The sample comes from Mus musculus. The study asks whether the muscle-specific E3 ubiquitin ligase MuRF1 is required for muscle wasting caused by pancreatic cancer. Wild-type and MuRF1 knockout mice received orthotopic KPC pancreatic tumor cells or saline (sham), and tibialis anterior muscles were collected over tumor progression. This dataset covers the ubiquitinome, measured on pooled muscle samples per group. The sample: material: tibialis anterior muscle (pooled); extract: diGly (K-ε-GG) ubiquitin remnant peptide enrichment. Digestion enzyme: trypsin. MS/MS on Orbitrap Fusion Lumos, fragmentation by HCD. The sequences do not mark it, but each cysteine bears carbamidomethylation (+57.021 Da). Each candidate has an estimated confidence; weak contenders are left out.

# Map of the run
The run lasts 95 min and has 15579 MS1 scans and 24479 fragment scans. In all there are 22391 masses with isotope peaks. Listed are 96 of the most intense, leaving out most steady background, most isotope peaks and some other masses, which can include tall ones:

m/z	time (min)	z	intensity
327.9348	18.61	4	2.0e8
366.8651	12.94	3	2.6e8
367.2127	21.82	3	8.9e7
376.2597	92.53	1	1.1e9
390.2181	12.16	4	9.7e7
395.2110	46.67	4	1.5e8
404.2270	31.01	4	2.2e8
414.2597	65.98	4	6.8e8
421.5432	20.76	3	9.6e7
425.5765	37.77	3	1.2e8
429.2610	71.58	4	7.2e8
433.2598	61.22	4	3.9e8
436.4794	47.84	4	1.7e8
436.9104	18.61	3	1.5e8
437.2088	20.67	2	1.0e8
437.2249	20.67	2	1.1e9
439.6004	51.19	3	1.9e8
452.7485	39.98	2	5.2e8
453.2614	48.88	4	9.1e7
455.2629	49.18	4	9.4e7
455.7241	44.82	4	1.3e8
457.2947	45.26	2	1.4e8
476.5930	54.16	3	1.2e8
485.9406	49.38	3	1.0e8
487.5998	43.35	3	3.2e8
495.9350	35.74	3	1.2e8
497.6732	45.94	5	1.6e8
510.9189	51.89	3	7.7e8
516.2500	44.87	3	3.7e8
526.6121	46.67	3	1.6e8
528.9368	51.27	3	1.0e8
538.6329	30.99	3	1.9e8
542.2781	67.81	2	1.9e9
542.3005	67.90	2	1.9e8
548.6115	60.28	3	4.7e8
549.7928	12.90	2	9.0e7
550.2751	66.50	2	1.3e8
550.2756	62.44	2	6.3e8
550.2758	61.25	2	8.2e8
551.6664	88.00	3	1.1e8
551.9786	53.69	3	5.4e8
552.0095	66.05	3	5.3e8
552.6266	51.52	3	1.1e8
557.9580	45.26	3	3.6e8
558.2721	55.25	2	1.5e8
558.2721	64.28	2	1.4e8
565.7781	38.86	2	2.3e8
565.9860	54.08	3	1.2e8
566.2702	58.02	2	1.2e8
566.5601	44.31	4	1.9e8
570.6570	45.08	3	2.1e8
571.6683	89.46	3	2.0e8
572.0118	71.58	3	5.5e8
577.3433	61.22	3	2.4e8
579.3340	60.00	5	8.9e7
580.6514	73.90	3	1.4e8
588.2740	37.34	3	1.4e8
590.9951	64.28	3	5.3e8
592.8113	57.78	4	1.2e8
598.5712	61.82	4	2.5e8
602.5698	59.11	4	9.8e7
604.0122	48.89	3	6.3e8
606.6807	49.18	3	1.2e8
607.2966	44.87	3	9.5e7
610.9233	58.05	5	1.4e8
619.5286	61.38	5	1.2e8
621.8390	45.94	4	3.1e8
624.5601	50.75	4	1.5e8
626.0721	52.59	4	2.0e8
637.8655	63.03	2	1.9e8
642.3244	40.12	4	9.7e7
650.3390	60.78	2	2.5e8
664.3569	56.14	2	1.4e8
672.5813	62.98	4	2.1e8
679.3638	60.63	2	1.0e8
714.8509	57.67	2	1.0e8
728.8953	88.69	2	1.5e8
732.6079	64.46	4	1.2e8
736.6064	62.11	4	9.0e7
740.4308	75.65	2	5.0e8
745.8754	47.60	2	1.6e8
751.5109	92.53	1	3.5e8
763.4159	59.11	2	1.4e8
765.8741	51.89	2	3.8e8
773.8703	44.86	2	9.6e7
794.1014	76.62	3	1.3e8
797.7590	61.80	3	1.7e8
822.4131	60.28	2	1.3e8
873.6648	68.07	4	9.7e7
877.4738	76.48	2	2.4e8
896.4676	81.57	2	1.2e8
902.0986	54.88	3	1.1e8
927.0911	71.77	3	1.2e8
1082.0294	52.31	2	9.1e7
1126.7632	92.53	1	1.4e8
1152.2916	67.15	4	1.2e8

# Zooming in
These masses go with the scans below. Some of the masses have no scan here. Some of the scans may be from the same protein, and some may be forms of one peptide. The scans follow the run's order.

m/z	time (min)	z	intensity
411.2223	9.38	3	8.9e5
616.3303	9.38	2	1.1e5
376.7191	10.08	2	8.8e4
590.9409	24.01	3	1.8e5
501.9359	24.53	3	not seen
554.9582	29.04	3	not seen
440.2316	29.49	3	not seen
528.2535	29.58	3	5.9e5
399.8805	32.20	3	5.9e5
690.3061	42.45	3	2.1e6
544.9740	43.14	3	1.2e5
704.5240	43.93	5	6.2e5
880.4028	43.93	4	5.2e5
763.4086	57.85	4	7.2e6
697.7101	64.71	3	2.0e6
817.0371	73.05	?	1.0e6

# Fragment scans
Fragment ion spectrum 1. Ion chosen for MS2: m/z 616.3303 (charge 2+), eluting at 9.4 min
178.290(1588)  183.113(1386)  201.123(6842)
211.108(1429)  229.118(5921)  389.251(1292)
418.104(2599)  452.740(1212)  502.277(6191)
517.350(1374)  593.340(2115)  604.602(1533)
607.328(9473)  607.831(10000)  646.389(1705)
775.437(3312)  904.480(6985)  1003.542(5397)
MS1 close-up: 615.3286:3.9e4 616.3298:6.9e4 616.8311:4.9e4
Peptide candidates:
  EVVEEEKK[GG]K [fairly high]
  EVVEEEKKK[GG] [very low]
From: Myosin-binding protein C, fast-type (Mybpc2, Q5XKE0)
Peak annotations (best match): a2 = 201.123, b2-H2O = 211.108, b2 = 229.118, y2 = 389.251, y6^2 = 452.740, y7^2 = 502.277, y3 = 517.350, precursor-H2O^2 = 607.328, precursor-H2O^2 iso1 = 607.831, y4 = 646.389, y5 = 775.437, y6 = 904.480, y7 = 1003.542

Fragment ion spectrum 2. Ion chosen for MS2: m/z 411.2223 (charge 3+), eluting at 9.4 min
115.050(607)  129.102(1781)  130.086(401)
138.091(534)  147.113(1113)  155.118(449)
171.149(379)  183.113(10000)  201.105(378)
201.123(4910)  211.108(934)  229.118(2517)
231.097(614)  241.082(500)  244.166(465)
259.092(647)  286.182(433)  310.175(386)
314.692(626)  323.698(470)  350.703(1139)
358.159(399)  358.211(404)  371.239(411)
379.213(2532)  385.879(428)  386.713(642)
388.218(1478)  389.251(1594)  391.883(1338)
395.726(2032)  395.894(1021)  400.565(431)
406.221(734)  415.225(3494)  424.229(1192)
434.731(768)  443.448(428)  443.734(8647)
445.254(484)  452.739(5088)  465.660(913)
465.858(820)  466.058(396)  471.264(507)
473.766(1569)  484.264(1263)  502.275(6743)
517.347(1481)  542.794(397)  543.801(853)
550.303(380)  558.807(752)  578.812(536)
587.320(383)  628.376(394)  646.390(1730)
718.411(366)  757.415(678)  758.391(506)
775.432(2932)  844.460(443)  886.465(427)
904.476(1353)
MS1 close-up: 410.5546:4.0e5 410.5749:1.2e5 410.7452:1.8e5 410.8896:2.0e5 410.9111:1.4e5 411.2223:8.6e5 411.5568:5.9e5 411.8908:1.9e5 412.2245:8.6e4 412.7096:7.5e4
The same neutral mass as scan 1, at another charge and at about the same time. Shared peaks include scan 1's b2, y2, y3, y4, y5, y6, y6^2 and y7^2.
Peptide candidates:
  EVVEEEKK[GG]K [high]
From: Myosin-binding protein C, fast-type (Mybpc2, Q5XKE0)
Peak annotations: y1-H2O = 129.102, y1-NH3 = 130.086, y1 = 147.113, a2 = 201.123, b2-H2O = 211.108, b2 = 229.118, internal-EE-CO = 231.097, internal-EE-H2O = 241.082, internal-EE = 259.092, b3-H2O = 310.175, y4-H2O^2 = 314.692, y4^2 = 323.698, internal-VEE = 358.159, y2-H2O = 371.239, y5-H2O^2 = 379.213, y5^2 = 388.218, y2 = 389.251, y6-H2O^2 = 443.734, y6^2 = 452.739, y7^2 = 502.275, y3 = 517.347, y4-H2O = 628.376, y4 = 646.390, y5-H2O = 757.415, y5 = 775.432, y6-H2O = 886.465, y6 = 904.476

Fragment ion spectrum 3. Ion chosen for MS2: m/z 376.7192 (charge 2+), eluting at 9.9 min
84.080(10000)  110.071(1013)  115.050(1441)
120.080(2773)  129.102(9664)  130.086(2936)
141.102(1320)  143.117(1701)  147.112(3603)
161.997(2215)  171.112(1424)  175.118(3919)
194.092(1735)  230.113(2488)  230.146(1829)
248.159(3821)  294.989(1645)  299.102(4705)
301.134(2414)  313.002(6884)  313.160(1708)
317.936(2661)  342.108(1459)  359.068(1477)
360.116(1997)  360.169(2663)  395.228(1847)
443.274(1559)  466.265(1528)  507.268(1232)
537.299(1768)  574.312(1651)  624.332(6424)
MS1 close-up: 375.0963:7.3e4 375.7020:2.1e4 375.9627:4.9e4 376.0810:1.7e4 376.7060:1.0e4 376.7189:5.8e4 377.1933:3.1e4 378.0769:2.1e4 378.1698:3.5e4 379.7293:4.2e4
Peptide candidates:
  KSAAFTK [high]
From: Myosin-binding protein C, fast-type (Mybpc2, Q5XKE0)
Peak annotations: imm(K-NH3) = 84.080, imm(F) = 120.080, y1-H2O = 129.102, y1-NH3 = 130.086, y1 = 147.112, internal-SAA = 230.113, y2-H2O = 230.146, y2 = 248.159, y3 = 395.228, y4 = 466.265, y5 = 537.299, y6 = 624.332

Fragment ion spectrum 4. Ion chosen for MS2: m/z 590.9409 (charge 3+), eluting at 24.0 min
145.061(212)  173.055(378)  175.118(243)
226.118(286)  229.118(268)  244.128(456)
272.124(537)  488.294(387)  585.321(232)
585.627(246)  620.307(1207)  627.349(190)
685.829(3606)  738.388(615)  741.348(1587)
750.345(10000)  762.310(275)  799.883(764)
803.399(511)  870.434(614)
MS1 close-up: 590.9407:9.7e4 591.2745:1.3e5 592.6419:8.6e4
Peptide candidates:
  DGVEMTREDSYK[GG]AR [high]
From: Myosin-binding protein C, fast-type (Mybpc2, Q5XKE0)
Peak annotations: a2 = 145.061, b2 = 173.055, y1 = 175.118, internal-VE = 229.118, a3 = 244.128, b3 = 272.124, y3 = 488.294, y9^2 = 620.307, y10^2 = 685.829, y5 = 738.388, y11-H2O^2 = 741.348, y11^2 = 750.345, y12^2 = 799.883

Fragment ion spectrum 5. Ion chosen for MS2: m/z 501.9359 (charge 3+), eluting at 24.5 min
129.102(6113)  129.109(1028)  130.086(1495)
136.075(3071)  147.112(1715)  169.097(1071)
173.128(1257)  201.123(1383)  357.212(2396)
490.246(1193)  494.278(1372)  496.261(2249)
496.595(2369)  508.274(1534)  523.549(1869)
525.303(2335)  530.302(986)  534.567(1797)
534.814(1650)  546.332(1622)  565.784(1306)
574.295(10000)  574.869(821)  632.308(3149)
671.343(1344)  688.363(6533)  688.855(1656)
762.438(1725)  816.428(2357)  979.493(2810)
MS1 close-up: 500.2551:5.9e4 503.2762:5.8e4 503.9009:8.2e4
Peptide candidates:
  KLDPAYQVDRGNK [fairly high]
From: Myosin-binding protein C, fast-type (Mybpc2, Q5XKE0)
Peak annotations: y1-H2O = 129.102, y1-NH3 = 130.086, imm(Y) = 136.075, y1 = 147.112, internal-PA = 169.097, b3 = 357.212, y8^2 = 490.246, precursor-NH3^3 = 496.261, precursor-NH3^3 iso1 = 496.595, b5-NH3 = 508.274, b5 = 525.303, y10-NH3^2 = 565.784, y10^2 = 574.295, b6-NH3 = 671.343, b6 = 688.363, b7 = 816.428, y8 = 979.493

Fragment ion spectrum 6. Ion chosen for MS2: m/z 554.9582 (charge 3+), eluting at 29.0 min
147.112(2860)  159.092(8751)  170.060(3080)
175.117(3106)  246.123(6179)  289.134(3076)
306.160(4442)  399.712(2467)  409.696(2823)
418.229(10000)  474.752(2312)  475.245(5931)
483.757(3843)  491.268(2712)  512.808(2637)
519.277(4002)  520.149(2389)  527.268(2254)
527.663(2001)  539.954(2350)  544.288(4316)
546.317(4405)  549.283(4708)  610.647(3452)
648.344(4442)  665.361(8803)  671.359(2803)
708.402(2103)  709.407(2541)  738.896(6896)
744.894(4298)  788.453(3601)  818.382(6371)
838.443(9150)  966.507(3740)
Peptide candidates:
  WFK[GG]NGQEIKPSSK [high]
From: Myosin-binding protein C, fast-type (Mybpc2, Q5XKE0)
Peak annotations: y1 = 147.112, imm(W) = 159.092, a2 = 306.160, y4 = 418.229, y10^2 = 544.288, y5 = 546.317, precursor-NH3^3 = 549.283, y11^2 = 665.361, y12^2 = 738.896, y7 = 788.453

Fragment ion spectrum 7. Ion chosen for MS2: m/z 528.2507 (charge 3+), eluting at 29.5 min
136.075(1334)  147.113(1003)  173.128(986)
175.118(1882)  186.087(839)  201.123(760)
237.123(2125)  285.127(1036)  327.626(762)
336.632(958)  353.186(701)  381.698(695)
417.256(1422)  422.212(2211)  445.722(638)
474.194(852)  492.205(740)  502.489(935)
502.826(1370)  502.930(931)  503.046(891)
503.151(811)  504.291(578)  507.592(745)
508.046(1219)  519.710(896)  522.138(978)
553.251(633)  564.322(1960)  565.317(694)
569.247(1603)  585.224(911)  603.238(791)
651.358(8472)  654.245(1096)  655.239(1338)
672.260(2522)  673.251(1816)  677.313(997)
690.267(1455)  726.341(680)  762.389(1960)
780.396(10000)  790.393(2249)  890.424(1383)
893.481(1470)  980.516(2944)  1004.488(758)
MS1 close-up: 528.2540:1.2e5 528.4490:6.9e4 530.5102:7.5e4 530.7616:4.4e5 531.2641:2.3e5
Peptide candidates:
  QDSSGQSLESFK[GG]R [fairly high]
From: Myosin-binding protein C, fast-type (Mybpc2, Q5XKE0)
Peak annotations: internal-SL-CO = 173.128, y1 = 175.118, internal-GQ = 186.087, internal-SL = 201.123, y5-H2O^2 = 381.698, y2 = 417.256, y3 = 564.322, b6-H2O = 585.224, b6 = 603.238, y4 = 651.358, b7-H2O = 672.260, b7-NH3 = 673.251, b7 = 690.267, y5-H2O = 762.389, y5 = 780.396, y6 = 893.481, y7 = 980.516

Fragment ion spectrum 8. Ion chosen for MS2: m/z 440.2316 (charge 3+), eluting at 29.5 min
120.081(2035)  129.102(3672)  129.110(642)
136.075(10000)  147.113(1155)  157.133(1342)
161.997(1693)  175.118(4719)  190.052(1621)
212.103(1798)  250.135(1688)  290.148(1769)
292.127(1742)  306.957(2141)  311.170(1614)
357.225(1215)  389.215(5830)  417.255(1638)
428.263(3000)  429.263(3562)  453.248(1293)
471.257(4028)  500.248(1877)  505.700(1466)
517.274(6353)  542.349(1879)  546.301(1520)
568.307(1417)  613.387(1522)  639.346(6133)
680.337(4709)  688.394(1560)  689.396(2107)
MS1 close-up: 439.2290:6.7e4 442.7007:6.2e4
Peptide candidates:
  K[GG]LDPAYQVDR [high]
From: Myosin-binding protein C, fast-type (Mybpc2, Q5XKE0)
Peak annotations: imm(Y) = 136.075, y1 = 175.118, y4-H2O^2 = 250.135, y2 = 290.148, internal-YQ = 292.127, b5-H2O^2 = 311.170, y3 = 389.215, b3-H2O = 453.248, b3 = 471.257, y4-NH3 = 500.248, y4 = 517.274, b4 = 568.307, b5 = 639.346, y5 = 680.337

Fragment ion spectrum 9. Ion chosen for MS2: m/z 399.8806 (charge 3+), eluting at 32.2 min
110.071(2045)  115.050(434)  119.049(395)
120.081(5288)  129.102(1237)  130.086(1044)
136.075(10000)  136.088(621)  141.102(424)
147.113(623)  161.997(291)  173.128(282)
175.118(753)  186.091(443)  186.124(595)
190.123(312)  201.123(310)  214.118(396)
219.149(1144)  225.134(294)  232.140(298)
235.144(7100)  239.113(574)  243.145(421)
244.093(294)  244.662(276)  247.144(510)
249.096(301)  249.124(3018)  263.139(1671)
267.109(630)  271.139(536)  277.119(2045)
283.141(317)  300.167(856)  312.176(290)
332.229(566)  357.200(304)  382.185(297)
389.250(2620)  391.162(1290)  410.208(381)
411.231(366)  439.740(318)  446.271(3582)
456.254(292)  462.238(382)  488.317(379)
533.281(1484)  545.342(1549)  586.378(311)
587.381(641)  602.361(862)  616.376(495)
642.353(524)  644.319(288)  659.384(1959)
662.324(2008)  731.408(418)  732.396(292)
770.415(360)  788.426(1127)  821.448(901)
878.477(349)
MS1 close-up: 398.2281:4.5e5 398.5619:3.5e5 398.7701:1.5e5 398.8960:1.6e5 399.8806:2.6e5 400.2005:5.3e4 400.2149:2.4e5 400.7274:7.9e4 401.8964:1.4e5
Peptide candidates:
  YVFENVGK[GG]K [high]
From: Myosin-binding protein C, fast-type (Mybpc2, Q5XKE0)
Peak annotations: imm(F) = 120.081, y1-H2O = 129.102, y1-NH3 = 130.086, imm(Y) = 136.075, y1 = 147.113, internal-NV-CO = 186.124, internal-NV = 214.118, internal-VF-CO = 219.149, a2 = 235.144, internal-EN = 244.093, internal-VF = 247.144, internal-FE-CO = 249.124, b2 = 263.139, internal-NVG = 271.139, internal-FE = 277.119, internal-GK[GG] = 300.167, y2 = 389.250, internal-FEN = 391.162, b3 = 410.208, y3 = 446.271, y4 = 545.342, y5-NH3 = 642.353, y5 = 659.384, y6-H2O = 770.415, y6 = 788.426

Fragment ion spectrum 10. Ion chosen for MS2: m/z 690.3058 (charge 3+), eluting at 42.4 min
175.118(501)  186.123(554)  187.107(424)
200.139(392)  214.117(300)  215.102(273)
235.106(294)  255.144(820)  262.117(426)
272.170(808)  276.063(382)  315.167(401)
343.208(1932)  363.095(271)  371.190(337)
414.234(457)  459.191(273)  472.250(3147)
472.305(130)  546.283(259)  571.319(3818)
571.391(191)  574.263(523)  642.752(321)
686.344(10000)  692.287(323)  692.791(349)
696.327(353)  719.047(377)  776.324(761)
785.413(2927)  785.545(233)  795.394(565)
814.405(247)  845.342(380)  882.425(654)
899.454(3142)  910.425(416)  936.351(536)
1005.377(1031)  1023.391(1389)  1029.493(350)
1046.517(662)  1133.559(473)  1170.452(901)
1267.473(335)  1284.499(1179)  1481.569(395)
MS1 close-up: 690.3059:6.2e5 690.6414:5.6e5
Peptide candidates:
  AKDVCDSCSFNVDVEAPR [high]
From: Myosin-binding protein C, fast-type (Mybpc2, Q5XKE0)
Peak annotations: y1 = 175.118, internal-NV-CO = 186.123, internal-DV-CO = 187.107, b2 = 200.139, internal-NV = 214.117, internal-DV = 215.102, internal-SF = 235.106, y2-NH3 = 255.144, internal-FN = 262.117, y2 = 272.170, internal-CD = 276.063, b3 = 315.167, y3 = 343.208, internal-CDS = 363.095, b4 = 414.234, y4 = 472.250, y5 = 571.319, b5 = 574.263, b11^2 = 642.752, y6 = 686.344, b12^2 = 692.287, b12^2 iso1 = 692.791, b7 = 776.324, y7 = 785.413, y8-NH3 = 882.425, y8 = 899.454, b8 = 936.351, b9-H2O = 1005.377, b9 = 1023.391, y9-NH3 = 1029.493, y9 = 1046.517, y10 = 1133.559, b10 = 1170.452, b11-NH3 = 1267.473, b11 = 1284.499, b13-NH3 = 1481.569

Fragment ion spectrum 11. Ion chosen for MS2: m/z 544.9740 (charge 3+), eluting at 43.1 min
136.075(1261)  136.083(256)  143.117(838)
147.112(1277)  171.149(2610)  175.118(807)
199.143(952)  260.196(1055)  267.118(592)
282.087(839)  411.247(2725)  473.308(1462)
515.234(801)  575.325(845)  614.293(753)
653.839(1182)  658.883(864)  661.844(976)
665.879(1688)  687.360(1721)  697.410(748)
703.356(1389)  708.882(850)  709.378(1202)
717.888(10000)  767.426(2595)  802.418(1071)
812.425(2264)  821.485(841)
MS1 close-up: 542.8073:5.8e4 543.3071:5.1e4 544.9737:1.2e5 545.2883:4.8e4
Peptide candidates:
  VVLGDRGDYRLEIK [high]
From: Myosin-binding protein C, fast-type (Mybpc2, Q5XKE0)
Peak annotations: imm(Y) = 136.075, y1 = 147.112, a2 = 171.149, b2 = 199.143, y2 = 260.196, y6^2 = 411.247, y9^2 = 575.325, b12^2 = 687.360, b7 = 697.410, y12-H2O^2 = 708.882, y12-NH3^2 = 709.378, y12^2 = 717.888, y13^2 = 767.426, b8 = 812.425, y6 = 821.485

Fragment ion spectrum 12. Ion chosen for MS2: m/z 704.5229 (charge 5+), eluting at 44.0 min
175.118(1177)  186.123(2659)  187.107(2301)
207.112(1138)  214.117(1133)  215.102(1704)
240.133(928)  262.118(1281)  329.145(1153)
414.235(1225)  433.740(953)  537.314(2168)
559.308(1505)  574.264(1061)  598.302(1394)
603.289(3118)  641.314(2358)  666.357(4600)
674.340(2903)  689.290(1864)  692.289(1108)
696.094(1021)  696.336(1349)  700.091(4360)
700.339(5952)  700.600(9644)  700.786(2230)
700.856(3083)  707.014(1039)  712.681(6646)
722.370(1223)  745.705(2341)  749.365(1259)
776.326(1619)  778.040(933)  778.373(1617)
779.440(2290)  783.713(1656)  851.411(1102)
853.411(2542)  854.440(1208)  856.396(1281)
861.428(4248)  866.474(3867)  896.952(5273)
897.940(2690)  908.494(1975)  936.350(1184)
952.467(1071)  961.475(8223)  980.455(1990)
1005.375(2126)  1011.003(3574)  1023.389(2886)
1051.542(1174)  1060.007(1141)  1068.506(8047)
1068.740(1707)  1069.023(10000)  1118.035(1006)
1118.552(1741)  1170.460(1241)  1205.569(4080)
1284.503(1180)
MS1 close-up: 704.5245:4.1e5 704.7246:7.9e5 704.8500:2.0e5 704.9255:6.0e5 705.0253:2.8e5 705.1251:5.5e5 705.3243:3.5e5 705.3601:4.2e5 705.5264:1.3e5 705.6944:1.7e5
Compared with scan 10, this peptide measures about 1449.68 Da heavier. The peaks in common include that scan's b5, b7, b8, b9, b10, b11, b12^2 and y1.
Peptide candidates:
  AKDVCDSCSFNVDVEAPRQDSSGQSLESFKR [high]
From: Myosin-binding protein C, fast-type (Mybpc2, Q5XKE0)
Peak annotations: y1 = 175.118, internal-NV-CO = 186.123, internal-DV-CO = 187.107, internal-NV = 214.117, internal-DV = 215.102, internal-FN = 262.118, internal-NVD = 329.145, b4 = 414.235, y7^2 = 433.740, y4 = 537.314, b5 = 574.264, y16^3 = 598.302, y17^3 = 641.314, y5 = 666.357, y18^3 = 674.340, b6 = 689.290, b12^2 = 692.289, y19^3 = 712.681, y20^3 = 745.705, b7 = 776.326, y6 = 779.440, y21^3 = 783.713, y15^2 = 861.428, y7 = 866.474, y16^2 = 896.952, b8 = 936.350, y17-H2O^2 = 952.467, y17^2 = 961.475, b9-H2O = 1005.375, y18^2 = 1011.003, b9 = 1023.389, y9 = 1051.542, y19-NH3^2 = 1060.007, y19^2 = 1068.506, y20^2 = 1118.035, b10 = 1170.460, b11 = 1284.503

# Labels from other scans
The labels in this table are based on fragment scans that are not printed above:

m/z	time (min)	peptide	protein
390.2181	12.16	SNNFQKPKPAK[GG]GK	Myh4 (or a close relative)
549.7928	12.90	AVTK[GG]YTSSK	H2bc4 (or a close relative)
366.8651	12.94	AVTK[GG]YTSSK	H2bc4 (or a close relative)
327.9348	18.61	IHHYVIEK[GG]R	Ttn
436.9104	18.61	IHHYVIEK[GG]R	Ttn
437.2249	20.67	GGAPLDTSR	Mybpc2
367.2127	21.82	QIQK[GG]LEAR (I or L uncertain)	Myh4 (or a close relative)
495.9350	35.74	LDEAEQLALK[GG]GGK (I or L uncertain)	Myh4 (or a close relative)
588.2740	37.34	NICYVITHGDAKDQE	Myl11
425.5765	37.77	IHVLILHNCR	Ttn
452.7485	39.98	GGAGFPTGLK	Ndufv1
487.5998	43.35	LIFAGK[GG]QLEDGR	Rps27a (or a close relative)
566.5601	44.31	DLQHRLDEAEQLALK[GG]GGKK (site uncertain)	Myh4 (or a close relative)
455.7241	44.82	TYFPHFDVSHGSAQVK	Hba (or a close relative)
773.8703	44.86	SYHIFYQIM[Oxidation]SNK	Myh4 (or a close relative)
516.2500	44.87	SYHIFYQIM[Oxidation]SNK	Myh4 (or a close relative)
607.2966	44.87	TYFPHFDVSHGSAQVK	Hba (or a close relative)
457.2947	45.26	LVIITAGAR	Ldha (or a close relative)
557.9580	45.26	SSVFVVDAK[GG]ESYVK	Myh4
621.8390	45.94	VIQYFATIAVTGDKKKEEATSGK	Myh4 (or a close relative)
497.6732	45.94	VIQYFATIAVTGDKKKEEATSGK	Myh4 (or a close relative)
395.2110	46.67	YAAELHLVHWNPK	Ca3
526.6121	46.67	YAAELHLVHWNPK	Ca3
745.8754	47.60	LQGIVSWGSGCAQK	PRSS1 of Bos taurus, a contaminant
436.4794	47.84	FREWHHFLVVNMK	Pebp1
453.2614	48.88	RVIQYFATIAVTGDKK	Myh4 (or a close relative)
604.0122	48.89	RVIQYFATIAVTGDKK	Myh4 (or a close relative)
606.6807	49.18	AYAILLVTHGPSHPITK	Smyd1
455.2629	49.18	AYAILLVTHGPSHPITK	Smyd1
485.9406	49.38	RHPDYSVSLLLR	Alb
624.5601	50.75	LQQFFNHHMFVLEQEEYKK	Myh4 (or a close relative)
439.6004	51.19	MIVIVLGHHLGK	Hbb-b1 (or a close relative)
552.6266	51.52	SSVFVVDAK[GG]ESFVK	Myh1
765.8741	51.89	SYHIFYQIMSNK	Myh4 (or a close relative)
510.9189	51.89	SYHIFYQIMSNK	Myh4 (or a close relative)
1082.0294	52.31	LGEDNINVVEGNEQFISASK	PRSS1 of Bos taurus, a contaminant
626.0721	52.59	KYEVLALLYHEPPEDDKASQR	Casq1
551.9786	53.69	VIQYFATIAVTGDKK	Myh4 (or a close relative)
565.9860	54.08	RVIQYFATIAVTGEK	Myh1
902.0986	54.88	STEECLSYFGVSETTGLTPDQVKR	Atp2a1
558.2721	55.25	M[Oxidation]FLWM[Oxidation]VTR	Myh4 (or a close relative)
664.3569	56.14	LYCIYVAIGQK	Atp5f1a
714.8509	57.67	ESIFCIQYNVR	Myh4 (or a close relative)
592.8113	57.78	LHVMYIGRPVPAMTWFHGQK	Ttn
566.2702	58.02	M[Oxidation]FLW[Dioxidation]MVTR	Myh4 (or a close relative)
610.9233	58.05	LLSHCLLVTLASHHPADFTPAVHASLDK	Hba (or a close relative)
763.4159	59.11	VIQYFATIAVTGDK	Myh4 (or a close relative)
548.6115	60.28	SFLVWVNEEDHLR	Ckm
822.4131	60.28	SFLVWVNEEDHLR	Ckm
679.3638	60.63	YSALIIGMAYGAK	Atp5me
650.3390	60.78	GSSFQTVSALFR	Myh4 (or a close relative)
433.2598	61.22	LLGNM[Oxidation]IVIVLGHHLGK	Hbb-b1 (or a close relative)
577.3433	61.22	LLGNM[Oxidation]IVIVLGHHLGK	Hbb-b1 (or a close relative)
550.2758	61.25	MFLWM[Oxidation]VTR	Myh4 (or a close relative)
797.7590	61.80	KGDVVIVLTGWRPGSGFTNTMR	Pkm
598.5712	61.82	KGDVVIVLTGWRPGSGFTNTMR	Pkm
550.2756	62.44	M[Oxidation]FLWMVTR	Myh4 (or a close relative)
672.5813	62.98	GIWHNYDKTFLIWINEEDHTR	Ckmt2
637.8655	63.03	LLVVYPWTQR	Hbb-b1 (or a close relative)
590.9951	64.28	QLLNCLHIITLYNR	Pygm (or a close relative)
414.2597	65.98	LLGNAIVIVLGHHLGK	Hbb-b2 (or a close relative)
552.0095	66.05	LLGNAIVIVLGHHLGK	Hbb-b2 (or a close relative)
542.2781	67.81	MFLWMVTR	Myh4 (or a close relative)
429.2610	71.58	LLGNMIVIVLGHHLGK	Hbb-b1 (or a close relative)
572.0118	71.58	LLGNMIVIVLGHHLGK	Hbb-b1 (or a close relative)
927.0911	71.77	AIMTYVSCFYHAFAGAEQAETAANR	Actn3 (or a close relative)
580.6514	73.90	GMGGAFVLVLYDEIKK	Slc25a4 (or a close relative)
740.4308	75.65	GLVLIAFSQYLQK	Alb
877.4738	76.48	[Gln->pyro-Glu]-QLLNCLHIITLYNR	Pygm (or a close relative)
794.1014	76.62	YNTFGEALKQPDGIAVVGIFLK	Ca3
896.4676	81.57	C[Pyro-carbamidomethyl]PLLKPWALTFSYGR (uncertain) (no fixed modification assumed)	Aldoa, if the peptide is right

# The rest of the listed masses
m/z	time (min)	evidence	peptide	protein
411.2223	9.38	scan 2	EVVEEEKK[GG]K	Mybpc2
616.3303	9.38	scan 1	EVVEEEKK[GG]K (site uncertain)	Mybpc2
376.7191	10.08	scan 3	KSAAFTK	Mybpc2
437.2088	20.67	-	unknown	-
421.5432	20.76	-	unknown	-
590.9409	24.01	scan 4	DGVEMTREDSYK[GG]AR	Mybpc2
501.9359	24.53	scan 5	KLDPAYQVDRGNK	Mybpc2
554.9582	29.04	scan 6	WFK[GG]NGQEIKPSSK	Mybpc2
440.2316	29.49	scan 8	K[GG]LDPAYQVDR	Mybpc2
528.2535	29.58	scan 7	QDSSGQSLESFK[GG]R	Mybpc2
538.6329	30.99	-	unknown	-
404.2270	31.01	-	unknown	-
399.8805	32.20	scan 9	YVFENVGK[GG]K	Mybpc2
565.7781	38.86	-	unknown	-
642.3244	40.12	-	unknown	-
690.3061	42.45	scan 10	AKDVCDSCSFNVDVEAPR	Mybpc2
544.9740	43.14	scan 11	VVLGDRGDYRLEIK	Mybpc2
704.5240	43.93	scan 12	AKDVCDSCSFNVDVEAPRQDSSGQSLESFKR	Mybpc2
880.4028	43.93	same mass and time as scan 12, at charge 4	AKDVCDSCSFNVDVEAPRQDSSGQSLESFKR	Mybpc2
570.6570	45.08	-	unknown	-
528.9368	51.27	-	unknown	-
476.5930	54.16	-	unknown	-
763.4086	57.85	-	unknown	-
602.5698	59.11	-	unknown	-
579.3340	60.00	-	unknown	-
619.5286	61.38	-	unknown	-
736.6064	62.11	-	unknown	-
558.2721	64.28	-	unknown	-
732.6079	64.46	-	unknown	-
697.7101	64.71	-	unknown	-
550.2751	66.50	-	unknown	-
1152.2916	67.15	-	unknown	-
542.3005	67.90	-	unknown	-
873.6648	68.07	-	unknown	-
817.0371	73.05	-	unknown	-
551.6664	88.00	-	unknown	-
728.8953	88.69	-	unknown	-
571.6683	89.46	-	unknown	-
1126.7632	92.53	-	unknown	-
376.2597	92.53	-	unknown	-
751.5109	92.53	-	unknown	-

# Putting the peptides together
- Scans 1, 2, 3, 4, 5, 6, 7, 8, 9, 10, 11 and 12: 11 peptides of Myosin-binding protein C, fast-type (Mybpc2, Q5XKE0). These scans cover residues 122-166, 188-196, 249-268, 284-305 and 376-389 of its 1136 residues.